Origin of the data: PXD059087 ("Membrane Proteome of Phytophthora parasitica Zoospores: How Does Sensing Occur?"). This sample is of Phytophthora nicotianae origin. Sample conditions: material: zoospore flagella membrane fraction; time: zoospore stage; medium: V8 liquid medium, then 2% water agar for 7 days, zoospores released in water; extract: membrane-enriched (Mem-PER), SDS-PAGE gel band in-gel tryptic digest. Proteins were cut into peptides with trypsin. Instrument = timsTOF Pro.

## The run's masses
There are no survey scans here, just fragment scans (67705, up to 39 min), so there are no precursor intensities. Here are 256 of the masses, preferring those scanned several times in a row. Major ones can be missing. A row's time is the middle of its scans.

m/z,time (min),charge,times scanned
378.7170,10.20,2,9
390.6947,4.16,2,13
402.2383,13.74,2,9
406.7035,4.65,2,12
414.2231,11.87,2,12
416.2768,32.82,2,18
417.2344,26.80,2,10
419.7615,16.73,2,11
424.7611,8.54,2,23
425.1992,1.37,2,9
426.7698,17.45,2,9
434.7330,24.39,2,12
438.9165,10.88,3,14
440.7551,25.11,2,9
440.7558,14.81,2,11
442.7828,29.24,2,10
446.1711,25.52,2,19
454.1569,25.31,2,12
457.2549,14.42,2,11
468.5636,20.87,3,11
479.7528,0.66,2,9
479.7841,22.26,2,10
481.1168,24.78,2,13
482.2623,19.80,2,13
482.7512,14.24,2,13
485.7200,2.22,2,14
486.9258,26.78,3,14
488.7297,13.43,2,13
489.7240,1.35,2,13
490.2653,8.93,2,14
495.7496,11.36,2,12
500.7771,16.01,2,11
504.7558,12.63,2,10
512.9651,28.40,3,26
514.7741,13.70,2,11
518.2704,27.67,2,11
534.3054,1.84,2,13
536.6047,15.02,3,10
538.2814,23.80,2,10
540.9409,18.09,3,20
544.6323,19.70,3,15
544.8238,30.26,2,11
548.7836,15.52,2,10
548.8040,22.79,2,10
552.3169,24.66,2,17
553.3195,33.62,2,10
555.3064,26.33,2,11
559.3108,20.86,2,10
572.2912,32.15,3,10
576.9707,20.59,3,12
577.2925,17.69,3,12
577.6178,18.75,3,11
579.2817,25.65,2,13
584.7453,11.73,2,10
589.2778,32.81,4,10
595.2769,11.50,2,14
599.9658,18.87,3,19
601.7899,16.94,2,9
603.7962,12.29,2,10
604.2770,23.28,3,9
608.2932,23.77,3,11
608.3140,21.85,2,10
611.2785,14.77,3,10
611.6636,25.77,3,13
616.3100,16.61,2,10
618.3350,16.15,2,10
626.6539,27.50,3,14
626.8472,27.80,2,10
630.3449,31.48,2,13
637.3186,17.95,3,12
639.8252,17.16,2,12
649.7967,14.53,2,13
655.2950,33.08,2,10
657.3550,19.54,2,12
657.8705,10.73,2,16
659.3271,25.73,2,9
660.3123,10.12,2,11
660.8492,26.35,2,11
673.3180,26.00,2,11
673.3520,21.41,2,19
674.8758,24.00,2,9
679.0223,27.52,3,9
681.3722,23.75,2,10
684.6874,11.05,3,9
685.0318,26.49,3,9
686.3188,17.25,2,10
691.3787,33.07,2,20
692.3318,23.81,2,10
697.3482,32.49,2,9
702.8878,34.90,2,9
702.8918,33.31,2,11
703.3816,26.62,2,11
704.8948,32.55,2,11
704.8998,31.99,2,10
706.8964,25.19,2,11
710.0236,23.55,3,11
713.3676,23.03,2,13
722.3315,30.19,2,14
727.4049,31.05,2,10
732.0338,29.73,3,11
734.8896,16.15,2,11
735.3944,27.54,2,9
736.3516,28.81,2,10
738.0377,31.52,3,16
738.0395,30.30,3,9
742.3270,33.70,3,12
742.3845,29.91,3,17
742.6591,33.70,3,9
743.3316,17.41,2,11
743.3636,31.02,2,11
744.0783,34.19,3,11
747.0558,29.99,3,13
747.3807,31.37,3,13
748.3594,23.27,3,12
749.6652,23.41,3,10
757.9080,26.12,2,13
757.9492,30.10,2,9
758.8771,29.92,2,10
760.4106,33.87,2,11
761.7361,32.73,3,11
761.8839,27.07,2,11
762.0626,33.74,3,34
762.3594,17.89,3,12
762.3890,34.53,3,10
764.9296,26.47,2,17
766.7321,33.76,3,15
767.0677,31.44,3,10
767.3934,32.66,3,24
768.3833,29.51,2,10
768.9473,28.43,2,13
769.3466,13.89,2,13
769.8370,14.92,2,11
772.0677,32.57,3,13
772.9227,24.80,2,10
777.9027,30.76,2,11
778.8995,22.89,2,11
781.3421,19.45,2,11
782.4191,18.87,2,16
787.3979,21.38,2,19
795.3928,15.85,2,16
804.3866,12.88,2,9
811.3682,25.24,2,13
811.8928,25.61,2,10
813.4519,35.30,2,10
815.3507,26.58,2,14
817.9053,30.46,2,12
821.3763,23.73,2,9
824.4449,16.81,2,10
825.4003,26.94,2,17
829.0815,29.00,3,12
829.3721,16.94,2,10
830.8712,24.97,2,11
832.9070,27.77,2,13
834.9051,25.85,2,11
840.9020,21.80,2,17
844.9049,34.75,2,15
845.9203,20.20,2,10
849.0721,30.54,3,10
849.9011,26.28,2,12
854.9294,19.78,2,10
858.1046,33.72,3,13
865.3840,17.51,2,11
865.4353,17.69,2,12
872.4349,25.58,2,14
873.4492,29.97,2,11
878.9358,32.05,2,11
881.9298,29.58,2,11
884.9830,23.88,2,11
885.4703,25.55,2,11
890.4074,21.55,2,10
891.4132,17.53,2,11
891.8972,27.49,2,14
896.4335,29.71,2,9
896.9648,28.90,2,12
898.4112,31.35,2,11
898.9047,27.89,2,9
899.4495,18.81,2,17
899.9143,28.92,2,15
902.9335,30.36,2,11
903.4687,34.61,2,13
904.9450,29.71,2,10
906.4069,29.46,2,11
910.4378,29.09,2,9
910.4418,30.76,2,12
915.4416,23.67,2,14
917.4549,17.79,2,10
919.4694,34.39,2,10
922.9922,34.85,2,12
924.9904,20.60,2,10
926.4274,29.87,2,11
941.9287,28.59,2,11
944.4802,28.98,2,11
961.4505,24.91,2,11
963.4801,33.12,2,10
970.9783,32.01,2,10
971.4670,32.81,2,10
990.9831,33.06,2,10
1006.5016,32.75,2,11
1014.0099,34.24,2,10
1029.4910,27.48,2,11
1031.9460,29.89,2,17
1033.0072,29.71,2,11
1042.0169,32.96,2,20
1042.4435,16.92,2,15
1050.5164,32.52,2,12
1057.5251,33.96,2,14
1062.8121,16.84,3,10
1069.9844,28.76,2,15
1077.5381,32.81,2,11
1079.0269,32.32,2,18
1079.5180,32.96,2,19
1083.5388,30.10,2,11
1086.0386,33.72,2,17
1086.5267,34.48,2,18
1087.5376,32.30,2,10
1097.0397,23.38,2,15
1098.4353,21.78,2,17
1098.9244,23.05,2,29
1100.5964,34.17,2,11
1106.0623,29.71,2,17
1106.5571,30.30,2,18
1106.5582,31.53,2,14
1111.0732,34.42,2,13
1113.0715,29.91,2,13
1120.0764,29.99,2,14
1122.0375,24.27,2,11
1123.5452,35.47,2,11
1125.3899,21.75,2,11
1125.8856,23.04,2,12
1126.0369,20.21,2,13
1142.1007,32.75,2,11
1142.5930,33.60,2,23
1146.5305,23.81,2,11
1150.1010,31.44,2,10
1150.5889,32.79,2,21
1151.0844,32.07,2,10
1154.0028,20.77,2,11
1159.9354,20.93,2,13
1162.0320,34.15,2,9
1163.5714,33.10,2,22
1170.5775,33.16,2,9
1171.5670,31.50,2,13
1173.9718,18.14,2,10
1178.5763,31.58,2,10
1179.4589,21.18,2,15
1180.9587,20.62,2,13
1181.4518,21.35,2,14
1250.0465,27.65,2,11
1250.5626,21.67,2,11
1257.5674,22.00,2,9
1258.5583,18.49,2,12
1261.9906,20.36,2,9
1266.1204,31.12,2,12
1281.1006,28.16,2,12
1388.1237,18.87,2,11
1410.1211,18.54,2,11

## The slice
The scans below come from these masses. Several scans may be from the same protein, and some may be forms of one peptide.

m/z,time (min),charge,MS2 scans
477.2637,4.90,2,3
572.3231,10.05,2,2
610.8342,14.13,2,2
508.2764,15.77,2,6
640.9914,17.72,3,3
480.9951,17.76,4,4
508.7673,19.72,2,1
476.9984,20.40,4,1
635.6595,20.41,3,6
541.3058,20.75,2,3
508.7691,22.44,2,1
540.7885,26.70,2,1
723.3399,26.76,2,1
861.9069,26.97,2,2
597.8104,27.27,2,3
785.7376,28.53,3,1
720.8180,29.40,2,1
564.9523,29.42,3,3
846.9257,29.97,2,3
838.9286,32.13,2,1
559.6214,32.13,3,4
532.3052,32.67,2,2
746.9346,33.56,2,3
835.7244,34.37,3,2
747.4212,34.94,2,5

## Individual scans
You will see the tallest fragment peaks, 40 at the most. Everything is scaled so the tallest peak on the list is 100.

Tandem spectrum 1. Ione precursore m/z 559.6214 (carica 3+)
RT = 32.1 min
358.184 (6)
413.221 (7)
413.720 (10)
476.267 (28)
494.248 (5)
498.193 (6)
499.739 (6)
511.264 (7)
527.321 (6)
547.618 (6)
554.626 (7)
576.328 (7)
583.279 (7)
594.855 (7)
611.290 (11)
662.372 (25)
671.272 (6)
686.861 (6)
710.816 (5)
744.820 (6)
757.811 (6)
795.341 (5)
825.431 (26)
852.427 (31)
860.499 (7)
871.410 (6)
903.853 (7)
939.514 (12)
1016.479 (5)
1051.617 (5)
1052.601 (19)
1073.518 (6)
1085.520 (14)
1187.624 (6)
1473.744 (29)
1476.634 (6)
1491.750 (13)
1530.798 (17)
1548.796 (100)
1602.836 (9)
Peptide matches:
1. GAGTSDHLLYSVLMGR 90%
Ions assigned: 476.267 -> y4, 662.372 -> y6, 825.431 -> y7, 413.221 -> y7(2+), 1051.617 -> y9, 1491.750 -> y13, 1548.796 -> y14, 852.427 -> b9, 686.861 -> y12-H2O(2+), 1473.744 -> y13-H2O, 1530.798 -> y14-H2O

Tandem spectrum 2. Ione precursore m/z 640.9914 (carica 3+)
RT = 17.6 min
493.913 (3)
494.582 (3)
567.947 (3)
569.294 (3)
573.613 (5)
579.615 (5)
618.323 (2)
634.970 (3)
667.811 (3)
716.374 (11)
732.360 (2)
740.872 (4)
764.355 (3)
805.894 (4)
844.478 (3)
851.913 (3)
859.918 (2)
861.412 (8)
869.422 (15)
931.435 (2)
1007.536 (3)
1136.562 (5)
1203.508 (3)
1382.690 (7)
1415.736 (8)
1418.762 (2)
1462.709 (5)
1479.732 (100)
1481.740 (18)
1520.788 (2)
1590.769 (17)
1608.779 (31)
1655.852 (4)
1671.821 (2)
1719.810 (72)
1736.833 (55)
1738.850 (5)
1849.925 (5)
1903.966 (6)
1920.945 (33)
Peptide matches:
1. ALQEPM(+15.99)VEYKPSFHTK 99%
Ions assigned: 716.374 -> y6, 844.478 -> y7, 1007.536 -> y8, 1136.562 -> y9, 618.323 -> y10(2+), 1382.690 -> y11, 1479.732 -> y12, 1608.779 -> y13, 1736.833 -> y14, 579.615 -> y14(3+), 1849.925 -> y15, 1415.736 -> y12-CH4SO, 1462.709 -> y12-NH3, 1590.769 -> y13-H2O, 1719.810 -> y14-NH3, 859.918 -> y14-H2O(2+)

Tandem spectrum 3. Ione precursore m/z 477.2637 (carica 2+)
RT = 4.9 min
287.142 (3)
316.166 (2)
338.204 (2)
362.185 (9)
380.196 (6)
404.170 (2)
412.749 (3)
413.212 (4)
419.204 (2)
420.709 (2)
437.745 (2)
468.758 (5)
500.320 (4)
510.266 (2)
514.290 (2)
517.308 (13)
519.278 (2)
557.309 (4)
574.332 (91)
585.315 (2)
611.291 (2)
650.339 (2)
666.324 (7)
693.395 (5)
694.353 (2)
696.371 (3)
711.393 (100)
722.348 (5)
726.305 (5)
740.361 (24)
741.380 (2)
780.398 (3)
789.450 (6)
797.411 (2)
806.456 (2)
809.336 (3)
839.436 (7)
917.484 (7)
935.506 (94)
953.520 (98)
Peptide matches:
1. ELHGQTLR 99%
Ions assigned: 517.308 -> y4, 574.332 -> y5, 711.393 -> y6, 380.196 -> b3, 666.324 -> b6, 557.309 -> y5-NH3, 806.456 -> y7-H2O, 362.185 -> b3-H2O, 419.204 -> b4-H2O, 953.520 -> prec

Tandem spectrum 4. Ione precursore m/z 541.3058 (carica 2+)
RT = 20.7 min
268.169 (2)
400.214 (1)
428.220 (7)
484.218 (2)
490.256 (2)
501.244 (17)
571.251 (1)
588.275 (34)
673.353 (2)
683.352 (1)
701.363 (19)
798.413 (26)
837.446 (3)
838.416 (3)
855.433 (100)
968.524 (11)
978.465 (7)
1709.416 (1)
Peptide matches:
1. LIGPLSPNDR 99%
Ions assigned: 501.244 -> y4, 588.275 -> y5, 701.363 -> y6, 798.413 -> y7, 855.433 -> y8, 428.220 -> y8(2+), 968.524 -> y9, 484.218 -> y4-NH3, 571.251 -> y5-NH3, 683.352 -> y6-H2O, 838.416 -> y8-NH3, 268.169 -> int(IGP)

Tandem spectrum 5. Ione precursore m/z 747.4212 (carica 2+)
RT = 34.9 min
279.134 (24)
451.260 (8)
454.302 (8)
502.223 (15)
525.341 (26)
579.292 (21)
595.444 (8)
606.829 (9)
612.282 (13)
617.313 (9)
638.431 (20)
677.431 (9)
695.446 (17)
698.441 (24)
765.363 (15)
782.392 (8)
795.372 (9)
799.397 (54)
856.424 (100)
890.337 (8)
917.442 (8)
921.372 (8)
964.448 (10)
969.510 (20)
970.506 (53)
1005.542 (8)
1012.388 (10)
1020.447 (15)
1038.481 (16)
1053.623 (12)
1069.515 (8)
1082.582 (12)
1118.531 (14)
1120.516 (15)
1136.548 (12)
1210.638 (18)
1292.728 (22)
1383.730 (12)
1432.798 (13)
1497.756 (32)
Peptide matches:
1. ALVQLIGPLSPN(+0.98)DR 85%
Ions assigned: 502.223 -> y4, 799.397 -> y7, 856.424 -> y8, 969.510 -> y9, 1082.582 -> y10, 1210.638 -> y11, 525.341 -> b5, 638.431 -> b6, 695.446 -> b7, 677.431 -> b7-H2O, 454.302 -> int(LVQL)

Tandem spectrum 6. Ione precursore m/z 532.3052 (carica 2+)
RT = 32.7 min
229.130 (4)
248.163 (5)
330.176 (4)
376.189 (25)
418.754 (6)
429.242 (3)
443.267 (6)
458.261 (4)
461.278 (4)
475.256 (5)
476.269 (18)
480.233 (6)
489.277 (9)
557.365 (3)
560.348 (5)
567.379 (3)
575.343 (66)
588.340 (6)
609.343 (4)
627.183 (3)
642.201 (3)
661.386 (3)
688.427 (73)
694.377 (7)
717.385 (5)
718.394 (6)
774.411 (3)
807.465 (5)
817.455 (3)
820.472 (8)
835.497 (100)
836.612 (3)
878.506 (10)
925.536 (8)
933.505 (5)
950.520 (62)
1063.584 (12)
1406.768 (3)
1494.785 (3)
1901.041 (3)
Peptide matches:
1. LDFLVEVTK 99%
Ions assigned: 248.163 -> y2, 476.269 -> y4, 575.343 -> y5, 688.427 -> y6, 835.497 -> y7, 950.520 -> y8, 376.189 -> b3, 489.277 -> b4, 588.340 -> b5, 717.385 -> b6, 458.261 -> y4-H2O, 933.505 -> y8-NH3, 461.278 -> a4, 560.348 -> a5, 475.256 -> int(DFLV)

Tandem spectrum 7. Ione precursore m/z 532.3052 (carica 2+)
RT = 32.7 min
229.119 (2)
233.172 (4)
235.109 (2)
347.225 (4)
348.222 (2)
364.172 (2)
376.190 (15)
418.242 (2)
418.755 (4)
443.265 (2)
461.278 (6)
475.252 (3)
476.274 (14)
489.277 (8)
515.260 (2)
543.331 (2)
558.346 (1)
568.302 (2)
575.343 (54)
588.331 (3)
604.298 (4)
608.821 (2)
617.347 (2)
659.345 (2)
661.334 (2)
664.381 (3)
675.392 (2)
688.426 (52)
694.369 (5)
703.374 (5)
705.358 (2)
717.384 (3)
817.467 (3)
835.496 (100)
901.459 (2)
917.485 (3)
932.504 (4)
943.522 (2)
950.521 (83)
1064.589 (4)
Same precursor as scan 6 and at about the same time. The peaks in common include scan 6's b3, b4, b6, y4, y5, y6, y7 and y8.
Peptide matches:
1. LDFLVEVTK 99%
Ions assigned: 347.225 -> y3, 476.274 -> y4, 575.343 -> y5, 688.426 -> y6, 835.496 -> y7, 950.521 -> y8, 229.119 -> b2, 376.190 -> b3, 489.277 -> b4, 717.384 -> b6, 932.504 -> y8-H2O, 461.278 -> a4

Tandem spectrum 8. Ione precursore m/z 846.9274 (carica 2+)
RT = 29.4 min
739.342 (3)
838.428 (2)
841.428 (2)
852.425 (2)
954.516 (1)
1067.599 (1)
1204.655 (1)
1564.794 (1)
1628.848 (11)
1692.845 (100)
Compared with scan 1, the neutral mass is about 16.00 Da heavier. Recurring here: that scan's b9. Shifted by that mass: that scan's y7 to 841.428, y9 to 1067.599, y14 to 1564.794.
Peptide matches:
1. GAGTSDHLLYSVLM(+15.99)GR 90%
Ions assigned: 841.428 -> y7, 954.516 -> y8, 1067.599 -> y9, 1204.655 -> y10, 1564.794 -> y14, 739.342 -> b8, 852.425 -> b9, 1692.845 -> prec

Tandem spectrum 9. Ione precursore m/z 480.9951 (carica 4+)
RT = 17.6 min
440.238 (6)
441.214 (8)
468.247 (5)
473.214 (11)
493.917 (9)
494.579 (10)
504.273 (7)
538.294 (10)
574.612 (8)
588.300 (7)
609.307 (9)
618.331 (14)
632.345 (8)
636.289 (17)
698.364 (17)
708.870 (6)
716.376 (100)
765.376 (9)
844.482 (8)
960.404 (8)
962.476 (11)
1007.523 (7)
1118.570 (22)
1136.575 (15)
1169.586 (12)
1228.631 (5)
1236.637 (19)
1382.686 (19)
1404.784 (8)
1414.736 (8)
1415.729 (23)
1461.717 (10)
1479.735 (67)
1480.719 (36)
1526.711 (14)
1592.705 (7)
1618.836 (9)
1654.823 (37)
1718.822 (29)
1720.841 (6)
Same neutral mass as scan 2, at another charge and at about the same time. Shared peaks include that scan's y6, y7, y8, y9, y10(2+), y11 and y12.
Peptide matches:
1. ALQEPM(+15.99)VEYKPSFHTK 90%
Ions assigned: 716.376 -> y6, 844.482 -> y7, 1007.523 -> y8, 504.273 -> y8(2+), 1136.575 -> y9, 618.331 -> y10(2+), 1382.686 -> y11, 1479.735 -> y12, 493.917 -> y12(3+), 698.364 -> y6-H2O, 1118.570 -> y9-H2O, 1415.729 -> y12-CH4SO, 1461.717 -> y12-H2O, 1718.822 -> y14-H2O, 468.247 -> int(LQEP), 473.214 -> int(SFHT)

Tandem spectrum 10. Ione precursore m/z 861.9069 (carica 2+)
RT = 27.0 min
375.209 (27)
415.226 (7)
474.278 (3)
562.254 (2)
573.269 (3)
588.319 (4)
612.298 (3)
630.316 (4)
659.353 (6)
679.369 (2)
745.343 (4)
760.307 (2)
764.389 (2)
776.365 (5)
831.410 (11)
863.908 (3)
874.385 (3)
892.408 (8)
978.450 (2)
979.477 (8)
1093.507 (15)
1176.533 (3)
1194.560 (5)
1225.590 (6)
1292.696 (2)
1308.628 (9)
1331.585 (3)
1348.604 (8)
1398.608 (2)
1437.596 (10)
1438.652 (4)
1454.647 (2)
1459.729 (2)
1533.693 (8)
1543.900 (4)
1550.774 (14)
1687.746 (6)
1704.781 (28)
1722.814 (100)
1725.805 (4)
Peptide matches:
1. TALENTDFGDANVPMK 95%
Ions assigned: 375.209 -> y3, 474.278 -> y4, 588.319 -> y5, 659.353 -> y6, 831.410 -> y8, 1093.507 -> y10, 1194.560 -> y11, 415.226 -> b4, 630.316 -> b6, 745.343 -> b7, 892.408 -> b8, 1348.604 -> b13, 1176.533 -> y11-H2O, 1533.693 -> y14-NH3, 612.298 -> b6-H2O, 874.385 -> b8-H2O, 1331.585 -> b13-NH3, 1722.814 -> prec

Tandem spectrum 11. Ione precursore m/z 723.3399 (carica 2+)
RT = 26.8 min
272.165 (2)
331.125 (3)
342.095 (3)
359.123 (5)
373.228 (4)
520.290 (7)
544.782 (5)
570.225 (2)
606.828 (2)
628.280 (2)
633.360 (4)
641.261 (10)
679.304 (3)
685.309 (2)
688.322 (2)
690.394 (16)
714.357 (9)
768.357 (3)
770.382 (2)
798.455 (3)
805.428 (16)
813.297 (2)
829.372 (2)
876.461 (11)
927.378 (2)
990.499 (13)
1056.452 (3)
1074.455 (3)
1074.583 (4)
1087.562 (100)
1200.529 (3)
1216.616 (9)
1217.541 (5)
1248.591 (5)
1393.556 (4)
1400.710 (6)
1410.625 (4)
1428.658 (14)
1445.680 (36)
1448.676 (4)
Peptide matches: not identified

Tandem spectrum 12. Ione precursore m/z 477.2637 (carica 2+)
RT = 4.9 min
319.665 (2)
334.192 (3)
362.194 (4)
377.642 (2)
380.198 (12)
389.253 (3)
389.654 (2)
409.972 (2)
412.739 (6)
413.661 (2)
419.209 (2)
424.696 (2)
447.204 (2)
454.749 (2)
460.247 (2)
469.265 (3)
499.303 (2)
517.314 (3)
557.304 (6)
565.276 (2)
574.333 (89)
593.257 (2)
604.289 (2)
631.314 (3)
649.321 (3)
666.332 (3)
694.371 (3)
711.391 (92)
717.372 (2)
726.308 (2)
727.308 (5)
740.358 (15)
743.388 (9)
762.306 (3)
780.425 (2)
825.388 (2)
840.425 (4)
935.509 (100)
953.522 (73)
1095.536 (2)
The same precursor as scan 3 and at about the same time. Recurring here: scan 3's b3, b6, y4, y5 and y6.
Peptide matches:
1. ELHGQTLR 99%
Ions assigned: 389.253 -> y3, 517.314 -> y4, 574.333 -> y5, 711.391 -> y6, 412.739 -> y7(2+), 380.198 -> b3, 565.276 -> b5, 666.332 -> b6, 499.303 -> y4-H2O, 557.304 -> y5-NH3, 694.371 -> y6-NH3, 419.209 -> b4-H2O, 953.522 -> prec

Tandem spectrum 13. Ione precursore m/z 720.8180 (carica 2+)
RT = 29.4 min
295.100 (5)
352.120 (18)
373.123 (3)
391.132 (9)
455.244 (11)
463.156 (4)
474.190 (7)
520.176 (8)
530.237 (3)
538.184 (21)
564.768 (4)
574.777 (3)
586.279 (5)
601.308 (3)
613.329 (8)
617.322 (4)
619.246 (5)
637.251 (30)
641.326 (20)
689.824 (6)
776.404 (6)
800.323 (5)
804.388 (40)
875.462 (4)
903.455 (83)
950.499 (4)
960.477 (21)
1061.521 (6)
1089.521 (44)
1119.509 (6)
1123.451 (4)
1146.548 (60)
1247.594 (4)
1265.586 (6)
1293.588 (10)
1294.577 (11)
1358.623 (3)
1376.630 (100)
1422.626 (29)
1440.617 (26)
Peptide matches:
1. AFVHWYVGEGM(+15.99)E 99%
Ions assigned: 295.100 -> y2, 352.120 -> y3, 538.184 -> y5, 637.251 -> y6, 800.323 -> y7, 1123.451 -> y9, 455.244 -> b4, 641.326 -> b5, 804.388 -> b6, 903.455 -> b7, 960.477 -> b8, 1089.521 -> b9, 1146.548 -> b10, 1293.588 -> b11, 463.156 -> y4-H2O, 474.190 -> y5-CH4SO, 520.176 -> y5-H2O, 619.246 -> y6-H2O, 564.768 -> b10-H2O(2+), 613.329 -> a5, 875.462 -> a7, 1061.521 -> a9, 1265.586 -> a11, 391.132 -> int(GEGM(+15.99)), 586.279 -> int(VHWY)

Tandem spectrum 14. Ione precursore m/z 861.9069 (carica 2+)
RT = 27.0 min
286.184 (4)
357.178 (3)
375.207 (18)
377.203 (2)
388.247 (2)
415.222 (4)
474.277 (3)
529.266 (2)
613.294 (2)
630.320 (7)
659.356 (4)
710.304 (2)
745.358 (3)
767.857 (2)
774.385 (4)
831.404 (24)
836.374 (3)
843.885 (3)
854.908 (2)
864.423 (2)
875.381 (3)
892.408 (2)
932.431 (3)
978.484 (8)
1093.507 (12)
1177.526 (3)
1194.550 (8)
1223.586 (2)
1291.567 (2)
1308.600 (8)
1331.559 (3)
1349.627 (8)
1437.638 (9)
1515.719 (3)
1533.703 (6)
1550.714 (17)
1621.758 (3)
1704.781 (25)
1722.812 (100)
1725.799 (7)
Same precursor as scan 10 and at about the same time. Shared peaks include scan 10's b6, b8, y3, y4, y6, y8, y10 and y11.
Peptide matches:
1. TALENTDFGDANVPMK 99%
Ions assigned: 375.207 -> y3, 474.277 -> y4, 659.356 -> y6, 774.385 -> y7, 831.404 -> y8, 978.484 -> y9, 1093.507 -> y10, 1194.550 -> y11, 1308.600 -> y12, 1437.638 -> y13, 1550.714 -> y14, 1621.758 -> y15, 415.222 -> b4, 529.266 -> b5, 630.320 -> b6, 892.408 -> b8, 1177.526 -> y11-NH3, 1291.567 -> y12-NH3, 1533.703 -> y14-NH3, 613.294 -> b6-NH3, 875.381 -> b8-NH3, 1331.559 -> b13-NH3, 1722.812 -> prec, 357.178 -> int(LEN)

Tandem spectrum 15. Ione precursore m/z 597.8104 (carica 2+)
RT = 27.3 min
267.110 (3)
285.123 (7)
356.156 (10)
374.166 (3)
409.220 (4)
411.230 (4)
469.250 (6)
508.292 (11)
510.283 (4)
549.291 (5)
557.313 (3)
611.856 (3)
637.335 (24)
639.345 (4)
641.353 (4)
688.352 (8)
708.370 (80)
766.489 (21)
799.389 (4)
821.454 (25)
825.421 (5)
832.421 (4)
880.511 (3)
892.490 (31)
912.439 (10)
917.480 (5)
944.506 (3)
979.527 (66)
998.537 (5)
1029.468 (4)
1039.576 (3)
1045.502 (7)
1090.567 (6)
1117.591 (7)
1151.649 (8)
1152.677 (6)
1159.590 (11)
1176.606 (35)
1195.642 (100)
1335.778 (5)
Peptide matches:
1. NTSAIAEVFSR 99%
Ions assigned: 409.220 -> y3, 508.292 -> y4, 637.335 -> y5, 708.370 -> y6, 821.454 -> y7, 411.230 -> y7(2+), 892.490 -> y8, 979.527 -> y9, 374.166 -> b4, 285.123 -> b3-H2O, 356.156 -> b4-H2O

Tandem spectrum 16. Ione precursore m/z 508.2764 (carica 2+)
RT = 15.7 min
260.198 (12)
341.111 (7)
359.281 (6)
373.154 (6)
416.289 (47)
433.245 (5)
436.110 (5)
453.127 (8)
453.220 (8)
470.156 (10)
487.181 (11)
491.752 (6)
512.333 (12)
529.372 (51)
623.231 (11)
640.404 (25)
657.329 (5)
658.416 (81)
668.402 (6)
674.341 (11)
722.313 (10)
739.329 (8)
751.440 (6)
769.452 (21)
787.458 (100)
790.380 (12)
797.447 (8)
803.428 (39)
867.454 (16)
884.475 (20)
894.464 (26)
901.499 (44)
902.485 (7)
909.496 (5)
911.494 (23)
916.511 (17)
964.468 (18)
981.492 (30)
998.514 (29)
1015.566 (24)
Peptide matches:
1. NNEEIGVLK 99%
Ions assigned: 260.198 -> y2, 416.289 -> y4, 529.372 -> y5, 658.416 -> y6, 787.458 -> y7, 901.499 -> y8, 487.181 -> b4, 640.404 -> y6-H2O, 769.452 -> y7-H2O, 884.475 -> y8-NH3, 341.111 -> b3-NH3, 470.156 -> b4-NH3, 739.329 -> b7-NH3

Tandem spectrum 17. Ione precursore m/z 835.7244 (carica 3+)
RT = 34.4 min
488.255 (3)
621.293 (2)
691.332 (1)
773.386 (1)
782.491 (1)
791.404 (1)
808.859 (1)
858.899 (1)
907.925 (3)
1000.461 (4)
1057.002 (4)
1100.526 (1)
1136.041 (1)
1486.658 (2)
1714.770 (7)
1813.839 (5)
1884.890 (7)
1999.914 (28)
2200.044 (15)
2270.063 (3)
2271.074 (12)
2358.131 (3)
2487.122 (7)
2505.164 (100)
Peptide matches:
1. FSASIDAVVEQIHAAC(+57.02)DGVGTDDK 90%
Ions assigned: 691.332 -> y7, 1486.658 -> y14, 1714.770 -> y16, 1813.839 -> y17, 1884.890 -> y18, 1999.914 -> y19, 1000.461 -> y19(2+), 1057.002 -> y20(2+), 2200.044 -> y21, 1100.526 -> y21(2+), 2271.074 -> y22, 1136.041 -> y22(2+), 2358.131 -> y23, 621.293 -> b6, 791.404 -> b8, 907.925 -> b17(2+), 488.255 -> b5-H2O, 773.386 -> b8-H2O, 2505.164 -> prec

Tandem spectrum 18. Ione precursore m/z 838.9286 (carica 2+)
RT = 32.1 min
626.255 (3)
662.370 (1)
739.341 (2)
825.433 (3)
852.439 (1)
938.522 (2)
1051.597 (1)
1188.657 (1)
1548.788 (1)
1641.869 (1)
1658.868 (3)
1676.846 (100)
Same neutral mass as scan 1, in a different charge state and at about the same time. Recurring here: scan 1's y6, y7, y9 and y14.
Peptide matches:
1. GAGTSDHLLYSVLMGR 90%
Ions assigned: 662.370 -> y6, 825.433 -> y7, 938.522 -> y8, 1051.597 -> y9, 1188.657 -> y10, 1548.788 -> y14, 626.255 -> b7, 739.341 -> b8, 1676.846 -> prec

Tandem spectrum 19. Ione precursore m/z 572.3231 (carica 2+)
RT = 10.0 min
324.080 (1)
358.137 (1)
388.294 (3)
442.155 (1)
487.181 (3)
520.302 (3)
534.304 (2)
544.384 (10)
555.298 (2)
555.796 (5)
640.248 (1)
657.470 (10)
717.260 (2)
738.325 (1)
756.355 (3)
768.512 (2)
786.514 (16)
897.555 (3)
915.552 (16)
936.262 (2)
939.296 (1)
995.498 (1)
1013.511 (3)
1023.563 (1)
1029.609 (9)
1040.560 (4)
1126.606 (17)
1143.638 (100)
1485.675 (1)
Compared with scan 16, this peptide measures about 128.09 Da heavier. Recurring here: that scan's b4. Moved by the same mass: that scan's y2 to 388.294 (y3 here), y4 to 544.384 (y5 here), y5 to 657.470 (y6 here), y6 to 786.514 (y7 here), y7 to 915.552 (y8 here).
Peptide matches:
1. NNEEIGVLKK 99%
Ions assigned: 388.294 -> y3, 544.384 -> y5, 657.470 -> y6, 786.514 -> y7, 915.552 -> y8, 1029.609 -> y9, 358.137 -> b3, 487.181 -> b4, 756.355 -> b7, 897.555 -> y8-H2O, 1143.638 -> prec

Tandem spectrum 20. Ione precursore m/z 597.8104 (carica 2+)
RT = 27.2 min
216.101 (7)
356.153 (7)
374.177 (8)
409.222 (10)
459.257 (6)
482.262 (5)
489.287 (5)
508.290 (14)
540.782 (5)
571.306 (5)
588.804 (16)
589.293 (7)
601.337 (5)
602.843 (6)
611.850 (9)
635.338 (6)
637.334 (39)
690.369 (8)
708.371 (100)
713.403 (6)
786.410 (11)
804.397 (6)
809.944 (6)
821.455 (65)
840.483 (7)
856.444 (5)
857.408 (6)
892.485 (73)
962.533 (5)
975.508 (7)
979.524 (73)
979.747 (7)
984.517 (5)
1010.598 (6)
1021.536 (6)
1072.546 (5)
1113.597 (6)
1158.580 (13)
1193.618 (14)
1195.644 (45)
Same precursor as scan 15 and at about the same time. Recurring here: scan 15's y3, y4, y5, y6, y7, y8 and y9.
Peptide matches:
1. NTSAIAEVFSR 99%
Ions assigned: 409.222 -> y3, 508.290 -> y4, 637.334 -> y5, 708.371 -> y6, 821.455 -> y7, 892.485 -> y8, 979.524 -> y9, 216.101 -> b2, 786.410 -> b8, 588.804 -> prec-H2O(2+), 589.293 -> prec-NH3(2+)

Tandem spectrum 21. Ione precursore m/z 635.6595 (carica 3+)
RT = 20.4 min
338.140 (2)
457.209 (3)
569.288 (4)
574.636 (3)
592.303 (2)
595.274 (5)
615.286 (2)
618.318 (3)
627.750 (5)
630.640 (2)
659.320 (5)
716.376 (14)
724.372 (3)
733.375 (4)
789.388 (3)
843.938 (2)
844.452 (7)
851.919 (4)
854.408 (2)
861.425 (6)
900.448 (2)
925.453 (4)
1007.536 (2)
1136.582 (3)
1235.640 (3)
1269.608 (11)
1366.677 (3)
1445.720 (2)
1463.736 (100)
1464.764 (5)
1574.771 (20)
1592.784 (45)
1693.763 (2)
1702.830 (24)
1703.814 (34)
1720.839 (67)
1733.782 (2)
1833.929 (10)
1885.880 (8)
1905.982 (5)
Relative to scan 9, this peptide measures about 15.99 Da lighter. The peaks in common include scan 9's y6, y8, y9 and y10(2+). Moved by the same mass: that scan's y11 to 1366.677, y12 to 1463.736.
Peptide matches:
1. ALQEPMVEYKPSFHTK 99%
Ions assigned: 716.376 -> y6, 844.452 -> y7, 1007.536 -> y8, 1136.582 -> y9, 1235.640 -> y10, 618.318 -> y10(2+), 1366.677 -> y11, 1463.736 -> y12, 1592.784 -> y13, 1720.839 -> y14, 1833.929 -> y15, 1445.720 -> y12-H2O, 1574.771 -> y13-H2O, 1702.830 -> y14-H2O, 1703.814 -> y14-NH3, 851.919 -> y14-H2O(2+), 1269.608 -> b11-NH3, 457.209 -> int(EPMV)

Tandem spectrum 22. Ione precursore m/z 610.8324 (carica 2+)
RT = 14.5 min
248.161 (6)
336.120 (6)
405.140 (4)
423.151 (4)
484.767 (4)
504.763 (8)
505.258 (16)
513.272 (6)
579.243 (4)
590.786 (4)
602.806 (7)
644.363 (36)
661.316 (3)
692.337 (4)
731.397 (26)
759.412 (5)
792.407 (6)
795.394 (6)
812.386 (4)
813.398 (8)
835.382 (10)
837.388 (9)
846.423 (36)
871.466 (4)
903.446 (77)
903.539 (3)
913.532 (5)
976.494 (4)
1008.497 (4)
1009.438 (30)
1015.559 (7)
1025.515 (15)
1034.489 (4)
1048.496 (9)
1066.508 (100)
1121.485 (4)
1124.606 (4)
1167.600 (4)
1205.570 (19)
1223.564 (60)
Peptide matches: unidentified

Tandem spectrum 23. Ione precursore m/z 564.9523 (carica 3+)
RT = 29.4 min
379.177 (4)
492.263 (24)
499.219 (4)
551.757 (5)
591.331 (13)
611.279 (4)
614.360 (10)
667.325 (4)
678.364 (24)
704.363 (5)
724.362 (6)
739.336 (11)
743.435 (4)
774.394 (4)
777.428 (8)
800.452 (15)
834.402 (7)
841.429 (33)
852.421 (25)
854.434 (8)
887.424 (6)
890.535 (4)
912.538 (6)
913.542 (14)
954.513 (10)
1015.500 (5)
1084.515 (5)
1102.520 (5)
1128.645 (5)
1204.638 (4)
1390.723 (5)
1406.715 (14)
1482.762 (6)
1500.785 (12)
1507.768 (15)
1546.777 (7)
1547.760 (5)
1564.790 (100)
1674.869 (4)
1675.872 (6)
Same neutral mass as scan 8, in a different charge state and at about the same time. Recurring here: that scan's b8, b9, y7, y8 and y14.
Peptide matches:
1. GAGTSDHLLYSVLM(+15.99)GR 99%
Ions assigned: 379.177 -> y3, 492.263 -> y4, 591.331 -> y5, 678.364 -> y6, 841.429 -> y7, 954.513 -> y8, 1406.715 -> y12, 1507.768 -> y13, 1564.790 -> y14, 739.336 -> b8, 852.421 -> b9, 1015.500 -> b10, 1102.520 -> b11, 551.757 -> b11(2+), 777.428 -> y7-CH4SO, 1500.785 -> y14-CH4SO, 1546.777 -> y14-H2O, 1547.760 -> y14-NH3, 1084.515 -> b11-H2O

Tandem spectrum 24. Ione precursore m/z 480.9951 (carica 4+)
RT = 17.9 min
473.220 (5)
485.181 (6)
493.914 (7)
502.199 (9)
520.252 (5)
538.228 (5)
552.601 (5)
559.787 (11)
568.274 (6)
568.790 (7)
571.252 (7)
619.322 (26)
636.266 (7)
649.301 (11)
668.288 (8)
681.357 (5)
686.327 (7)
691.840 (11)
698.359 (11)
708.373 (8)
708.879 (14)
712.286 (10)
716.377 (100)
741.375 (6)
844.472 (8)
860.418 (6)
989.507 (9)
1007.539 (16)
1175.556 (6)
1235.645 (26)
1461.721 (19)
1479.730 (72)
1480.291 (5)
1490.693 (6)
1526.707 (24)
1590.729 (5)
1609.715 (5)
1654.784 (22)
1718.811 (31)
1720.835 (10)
Same precursor as scan 9 and at about the same time. Recurring here: scan 9's y6, y7, y8, y12 and y12(3+).
Peptide matches:
1. ALQEPM(+15.99)VEYKPSFHTK 99%
Ions assigned: 619.322 -> y5, 716.377 -> y6, 844.472 -> y7, 1007.539 -> y8, 568.790 -> y9(2+), 1235.645 -> y10, 691.840 -> y11(2+), 1479.730 -> y12, 493.914 -> y12(3+), 686.327 -> b6, 698.359 -> y6-H2O, 989.507 -> y8-H2O, 559.787 -> y9-H2O(2+), 1461.721 -> y12-H2O, 1718.811 -> y14-H2O, 860.418 -> y14-NH3(2+), 502.199 -> int(QEPM(+15.99))

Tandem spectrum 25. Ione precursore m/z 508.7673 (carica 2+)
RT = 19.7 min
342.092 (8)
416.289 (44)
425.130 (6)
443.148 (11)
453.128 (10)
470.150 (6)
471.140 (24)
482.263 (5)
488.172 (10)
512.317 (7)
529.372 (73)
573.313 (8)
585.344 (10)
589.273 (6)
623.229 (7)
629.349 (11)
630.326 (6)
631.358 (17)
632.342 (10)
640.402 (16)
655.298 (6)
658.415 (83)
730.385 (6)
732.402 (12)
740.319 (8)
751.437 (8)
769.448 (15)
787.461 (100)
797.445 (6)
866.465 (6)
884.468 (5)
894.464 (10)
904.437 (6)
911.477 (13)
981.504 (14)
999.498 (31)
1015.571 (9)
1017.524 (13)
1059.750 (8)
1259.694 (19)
Against scan 16, this peptide measures about 0.98 Da heavier. The peaks in common include scan 16's y4, y5, y6 and y7. Shifted by that mass: that scan's b4 to 488.172.
Peptide matches:
1. NN(+0.98)EEIGVLK 70%
2. N(+0.98)NEEIGVLK 25%
The site of the modification is ambiguous.
Ions assigned under the best match: 416.289 -> y4, 529.372 -> y5, 658.415 -> y6, 787.461 -> y7, 488.172 -> b4, 640.402 -> y6-H2O, 769.448 -> y7-H2O, 884.468 -> y8-H2O, 342.092 -> b3-NH3, 470.150 -> b4-H2O, 471.140 -> b4-NH3, 740.319 -> b7-NH3

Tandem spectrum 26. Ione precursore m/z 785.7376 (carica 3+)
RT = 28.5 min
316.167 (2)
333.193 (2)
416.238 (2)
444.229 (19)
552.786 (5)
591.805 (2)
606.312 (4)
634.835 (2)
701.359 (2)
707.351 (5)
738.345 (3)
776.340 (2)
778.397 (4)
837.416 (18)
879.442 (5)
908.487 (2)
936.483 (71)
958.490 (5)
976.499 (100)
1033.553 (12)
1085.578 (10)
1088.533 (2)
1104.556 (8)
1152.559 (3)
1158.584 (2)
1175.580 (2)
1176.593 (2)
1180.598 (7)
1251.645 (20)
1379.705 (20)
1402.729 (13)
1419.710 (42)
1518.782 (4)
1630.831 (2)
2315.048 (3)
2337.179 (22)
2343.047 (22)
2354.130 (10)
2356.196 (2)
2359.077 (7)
Peptide matches:
1. DVISHDAVVPFAQPTATTTEQK 90%
Ions assigned: 606.312 -> y5, 707.351 -> y6, 778.397 -> y7, 879.442 -> y8, 976.499 -> y9, 1104.556 -> y10, 552.786 -> y10(2+), 1175.580 -> y11, 1419.710 -> y13, 1518.782 -> y14, 738.345 -> b7, 837.416 -> b8, 936.483 -> b9, 1180.598 -> b11, 1251.645 -> b12, 1379.705 -> b13, 958.490 -> y9-H2O, 1158.584 -> y11-NH3, 701.359 -> y13-H2O(2+), 1630.831 -> b16-H2O, 908.487 -> a9, 316.167 -> int(PFA), 444.229 -> int(PFAQ), 1176.593 -> y11 M+1

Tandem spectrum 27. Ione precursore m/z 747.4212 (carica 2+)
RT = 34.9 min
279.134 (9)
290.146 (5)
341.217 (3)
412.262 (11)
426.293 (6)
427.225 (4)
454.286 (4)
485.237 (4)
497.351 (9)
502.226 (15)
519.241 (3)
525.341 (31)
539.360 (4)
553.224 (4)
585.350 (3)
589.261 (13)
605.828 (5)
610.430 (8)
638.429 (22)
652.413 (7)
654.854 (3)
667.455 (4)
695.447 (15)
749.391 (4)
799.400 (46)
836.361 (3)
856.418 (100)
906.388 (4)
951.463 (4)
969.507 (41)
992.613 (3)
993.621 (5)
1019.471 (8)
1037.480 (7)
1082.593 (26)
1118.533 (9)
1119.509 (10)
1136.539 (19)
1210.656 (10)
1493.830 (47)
Same precursor as scan 5 and at about the same time. Shared peaks include that scan's b6, b7, y4, y7, y8, y9, y10 and y11.
Peptide matches:
1. ALVQLIGPLSPN(+0.98)DR 98%
Ions assigned: 290.146 -> y2, 502.226 -> y4, 589.261 -> y5, 799.400 -> y7, 856.418 -> y8, 969.507 -> y9, 1082.593 -> y10, 1210.656 -> y11, 605.828 -> y11(2+), 412.262 -> b4, 525.341 -> b5, 638.429 -> b6, 695.447 -> b7, 992.613 -> b10, 497.351 -> a5, 610.430 -> a6, 667.455 -> a7

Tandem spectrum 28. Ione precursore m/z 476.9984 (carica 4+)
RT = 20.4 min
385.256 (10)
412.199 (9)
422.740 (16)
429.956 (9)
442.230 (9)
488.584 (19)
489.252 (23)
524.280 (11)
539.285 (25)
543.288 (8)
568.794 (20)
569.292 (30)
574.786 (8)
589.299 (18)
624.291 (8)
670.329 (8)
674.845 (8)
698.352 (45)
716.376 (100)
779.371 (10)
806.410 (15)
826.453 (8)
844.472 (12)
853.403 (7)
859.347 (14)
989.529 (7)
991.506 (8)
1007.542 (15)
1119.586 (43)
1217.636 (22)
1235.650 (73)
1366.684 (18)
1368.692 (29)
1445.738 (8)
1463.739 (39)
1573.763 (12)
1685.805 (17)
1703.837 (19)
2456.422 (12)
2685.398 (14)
The same neutral mass as scan 21, in a different charge state and at about the same time. Shared peaks include scan 21's y6, y8, y10, y11 and y12.
Peptide matches:
1. ALQEPMVEYKPSFHTK 90%
Ions assigned: 716.376 -> y6, 844.472 -> y7, 422.740 -> y7(2+), 1007.542 -> y8, 568.794 -> y9(2+), 1235.650 -> y10, 1366.684 -> y11, 1463.739 -> y12, 488.584 -> y12(3+), 442.230 -> b4, 539.285 -> b5, 670.329 -> b6, 826.453 -> y7-H2O, 989.529 -> y8-H2O, 1217.636 -> y10-H2O, 674.845 -> y11-H2O(2+), 1445.738 -> y12-H2O, 1703.837 -> y14-NH3

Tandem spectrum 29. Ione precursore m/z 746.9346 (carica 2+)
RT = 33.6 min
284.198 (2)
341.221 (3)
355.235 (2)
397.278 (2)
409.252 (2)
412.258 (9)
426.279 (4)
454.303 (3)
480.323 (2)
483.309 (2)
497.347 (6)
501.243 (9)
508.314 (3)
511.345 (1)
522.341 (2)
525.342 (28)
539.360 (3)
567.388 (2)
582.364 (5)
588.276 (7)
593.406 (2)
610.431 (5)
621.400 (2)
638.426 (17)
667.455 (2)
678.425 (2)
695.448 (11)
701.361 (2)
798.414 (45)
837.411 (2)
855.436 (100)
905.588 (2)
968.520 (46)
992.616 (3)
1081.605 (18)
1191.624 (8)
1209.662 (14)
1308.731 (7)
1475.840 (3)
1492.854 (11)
Against scan 5, this peptide measures about 0.97 Da lighter. Shared peaks include scan 5's b5, b6 and b7. Shifted by that mass: that scan's y4 to 501.243, y7 to 798.414, y8 to 855.436, y9 to 968.520, y10 to 1081.605.
Peptide matches:
1. ALVQLIGPLSPNDR 99%
Ions assigned: 501.243 -> y4, 588.276 -> y5, 701.361 -> y6, 798.414 -> y7, 855.436 -> y8, 968.520 -> y9, 1081.605 -> y10, 1209.662 -> y11, 1308.731 -> y12, 284.198 -> b3, 412.258 -> b4, 525.342 -> b5, 638.426 -> b6, 695.448 -> b7, 905.588 -> b9, 992.616 -> b10, 508.314 -> b5-NH3, 621.400 -> b6-NH3, 678.425 -> b7-NH3, 497.347 -> a5, 610.431 -> a6, 667.455 -> a7, 1492.854 -> prec, 341.221 -> int(LVQ), 355.235 -> int(QLI), 454.303 -> int(LVQL)

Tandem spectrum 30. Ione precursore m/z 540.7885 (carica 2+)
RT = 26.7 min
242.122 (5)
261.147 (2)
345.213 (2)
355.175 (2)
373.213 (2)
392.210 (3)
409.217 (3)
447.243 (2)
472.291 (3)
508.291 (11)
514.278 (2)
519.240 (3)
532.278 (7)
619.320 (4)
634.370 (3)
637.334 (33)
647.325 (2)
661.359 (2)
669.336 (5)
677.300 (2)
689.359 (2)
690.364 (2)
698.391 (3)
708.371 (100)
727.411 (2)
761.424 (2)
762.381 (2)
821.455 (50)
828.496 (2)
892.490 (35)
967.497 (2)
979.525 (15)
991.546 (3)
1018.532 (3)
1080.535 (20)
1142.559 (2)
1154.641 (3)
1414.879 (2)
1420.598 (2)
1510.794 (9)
Relative to scan 15, this peptide measures about 114.04 Da lighter. Shared peaks include that scan's y3, y4, y5, y6, y7, y8 and y9.
Peptide matches:
1. TSAIAEVFSR 99%
Ions assigned: 409.217 -> y3, 508.291 -> y4, 637.334 -> y5, 708.371 -> y6, 821.455 -> y7, 892.490 -> y8, 979.525 -> y9, 373.213 -> b4, 619.320 -> y5-H2O, 690.364 -> y6-H2O, 345.213 -> a4, 532.278 -> prec-NH3(2+)

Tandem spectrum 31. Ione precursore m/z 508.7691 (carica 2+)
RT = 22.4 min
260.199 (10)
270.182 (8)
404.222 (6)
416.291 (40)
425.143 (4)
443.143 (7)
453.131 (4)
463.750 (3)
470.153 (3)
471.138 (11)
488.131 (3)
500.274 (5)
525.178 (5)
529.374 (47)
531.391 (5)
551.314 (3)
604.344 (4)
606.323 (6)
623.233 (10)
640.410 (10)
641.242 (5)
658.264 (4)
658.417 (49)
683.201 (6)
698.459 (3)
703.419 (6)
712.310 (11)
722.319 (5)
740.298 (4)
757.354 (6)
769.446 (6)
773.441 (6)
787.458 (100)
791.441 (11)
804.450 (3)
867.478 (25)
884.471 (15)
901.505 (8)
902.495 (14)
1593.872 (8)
Relative to scan 16, the neutral mass is about 0.99 Da heavier. Shared peaks include scan 16's y2, y4, y5, y6 and y7. Moved by the same mass: that scan's y8 to 902.495.
Peptide matches:
1. NN(+0.98)EEIGVLK 85%
2. N(+0.98)NEEIGVLK 10%
The site of the modification is ambiguous.
Ions assigned under the best match: 260.199 -> y2, 416.291 -> y4, 529.374 -> y5, 658.417 -> y6, 787.458 -> y7, 902.495 -> y8, 658.264 -> b6, 757.354 -> b7, 640.410 -> y6-H2O, 769.446 -> y7-H2O, 884.471 -> y8-H2O, 470.153 -> b4-H2O, 471.138 -> b4-NH3, 641.242 -> b6-NH3, 740.298 -> b7-NH3, 270.182 -> int(IGV)

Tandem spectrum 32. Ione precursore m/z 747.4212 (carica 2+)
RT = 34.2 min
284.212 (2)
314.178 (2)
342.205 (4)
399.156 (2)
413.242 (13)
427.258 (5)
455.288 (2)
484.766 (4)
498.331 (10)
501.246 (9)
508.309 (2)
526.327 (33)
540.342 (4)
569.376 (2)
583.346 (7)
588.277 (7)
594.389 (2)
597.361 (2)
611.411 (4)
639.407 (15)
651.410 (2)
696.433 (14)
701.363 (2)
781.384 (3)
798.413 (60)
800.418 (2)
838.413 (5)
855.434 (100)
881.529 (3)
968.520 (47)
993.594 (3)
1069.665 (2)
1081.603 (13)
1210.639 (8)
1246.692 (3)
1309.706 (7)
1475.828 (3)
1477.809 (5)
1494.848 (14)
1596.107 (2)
Against scan 29, the neutral mass is about 0.97 Da heavier. Shared peaks include scan 29's y4, y5, y6, y7, y8, y9 and y10. Shifted by that mass: that scan's b4 to 413.242, b5 to 526.327, b6 to 639.407, b7 to 696.433, b10 to 993.594.
Peptide matches:
1. ALVQ(+0.98)LIGPLSPNDR 99%
Ions assigned: 501.246 -> y4, 588.277 -> y5, 701.363 -> y6, 798.413 -> y7, 855.434 -> y8, 968.520 -> y9, 484.766 -> y9(2+), 1081.603 -> y10, 1210.639 -> y11, 1309.706 -> y12, 413.242 -> b4, 526.327 -> b5, 639.407 -> b6, 696.433 -> b7, 993.594 -> b10, 781.384 -> y7-NH3, 838.413 -> y8-NH3, 508.309 -> b5-H2O, 498.331 -> a5, 611.411 -> a6, 342.205 -> int(LVQ(+0.98)), 455.288 -> int(LVQ(+0.98)L)

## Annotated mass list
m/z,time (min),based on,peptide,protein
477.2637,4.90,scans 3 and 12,ELHGQTLR,Annexin (Annexin) Family (A0A0W8CHU2)
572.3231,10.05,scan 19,NNEEIGVLKK,Annexin (Annexin) Family (A0A0W8CHU2)
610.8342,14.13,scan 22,unassigned,-
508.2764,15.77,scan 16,NNEEIGVLK,Annexin (Annexin) Family (A0A0W8CHU2)
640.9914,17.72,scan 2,ALQEPM(+15.99)VEYKPSFHTK,Annexin (Annexin) Family (A0A0W8CHU2)
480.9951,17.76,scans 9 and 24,ALQEPM(+15.99)VEYKPSFHTK,Annexin (Annexin) Family (A0A0W8CHU2)
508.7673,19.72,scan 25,NN(+0.98)EEIGVLK (site uncertain),Annexin (Annexin) Family (A0A0W8CHU2)
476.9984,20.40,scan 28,ALQEPMVEYKPSFHTK,Annexin (Annexin) Family (A0A0W8CHU2)
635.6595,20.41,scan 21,ALQEPMVEYKPSFHTK,Annexin (Annexin) Family (A0A0W8CHU2)
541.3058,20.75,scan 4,LIGPLSPNDR,Annexin (Annexin) Family (A0A0W8CHU2)
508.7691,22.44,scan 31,NN(+0.98)EEIGVLK (site uncertain),Annexin (Annexin) Family (A0A0W8CHU2)
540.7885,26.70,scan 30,TSAIAEVFSR,Tubulin alpha chain (A0A0W8DC56)
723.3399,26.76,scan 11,unassigned,-
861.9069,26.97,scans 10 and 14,TALENTDFGDANVPMK,NPP1
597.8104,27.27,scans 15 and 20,NTSAIAEVFSR,Tubulin alpha chain (A0A0W8DC56)
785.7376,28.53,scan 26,DVISHDAVVPFAQPTATTTEQK,NPP1
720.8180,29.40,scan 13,AFVHWYVGEGM(+15.99)E,Tubulin alpha chain (A0A0W8DC56)
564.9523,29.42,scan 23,GAGTSDHLLYSVLM(+15.99)GR,Annexin (Annexin) Family (A0A0W8CHU2)
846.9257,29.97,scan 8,GAGTSDHLLYSVLM(+15.99)GR,Annexin (Annexin) Family (A0A0W8CHU2)
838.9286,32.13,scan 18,GAGTSDHLLYSVLMGR,Annexin (Annexin) Family (A0A0W8CHU2)
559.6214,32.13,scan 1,GAGTSDHLLYSVLMGR,Annexin (Annexin) Family (A0A0W8CHU2)
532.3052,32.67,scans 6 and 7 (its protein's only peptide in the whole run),LDFLVEVTK,AGC/GRK/BARK protein kinase (W2M9N2) (rests on one peptide)
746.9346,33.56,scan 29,ALVQLIGPLSPNDR,Annexin (Annexin) Family (A0A0W8CHU2)
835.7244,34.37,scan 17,FSASIDAVVEQIHAAC(+57.02)DGVGTDDK,Annexin (Annexin) Family (A0A0W8CHU2)
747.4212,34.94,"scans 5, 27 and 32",ALVQ(+0.98)LIGPLSPNDR,Annexin (Annexin) Family (A0A0W8CHU2)

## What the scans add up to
- Scans 1, 2, 3, 4, 5, 8, 9, 12, 16, 17, 18, 19, 21, 23, 24, 25, 27, 28, 29, 31 and 32: 8 peptides of Annexin (Annexin) Family (AM587_10009656, A0A0W8CHU2). These scans cover residues 20-57, 66-73, 109-134 and 163-178 of its 692 residues.
- Scans 10, 14 and 26: 2 peptides of Necrosis-inducing protein NPP1 (NPP1, Q9AT28). These scans cover residues 20-41 and 208-223 of its 237 residues.
- Scans 13, 15, 20 and 30: 3 peptides of Tubulin alpha chain (AM588_10004320, A0A0W8DC56). These scans cover residues 380-390 and 403-414 of its 453 residues.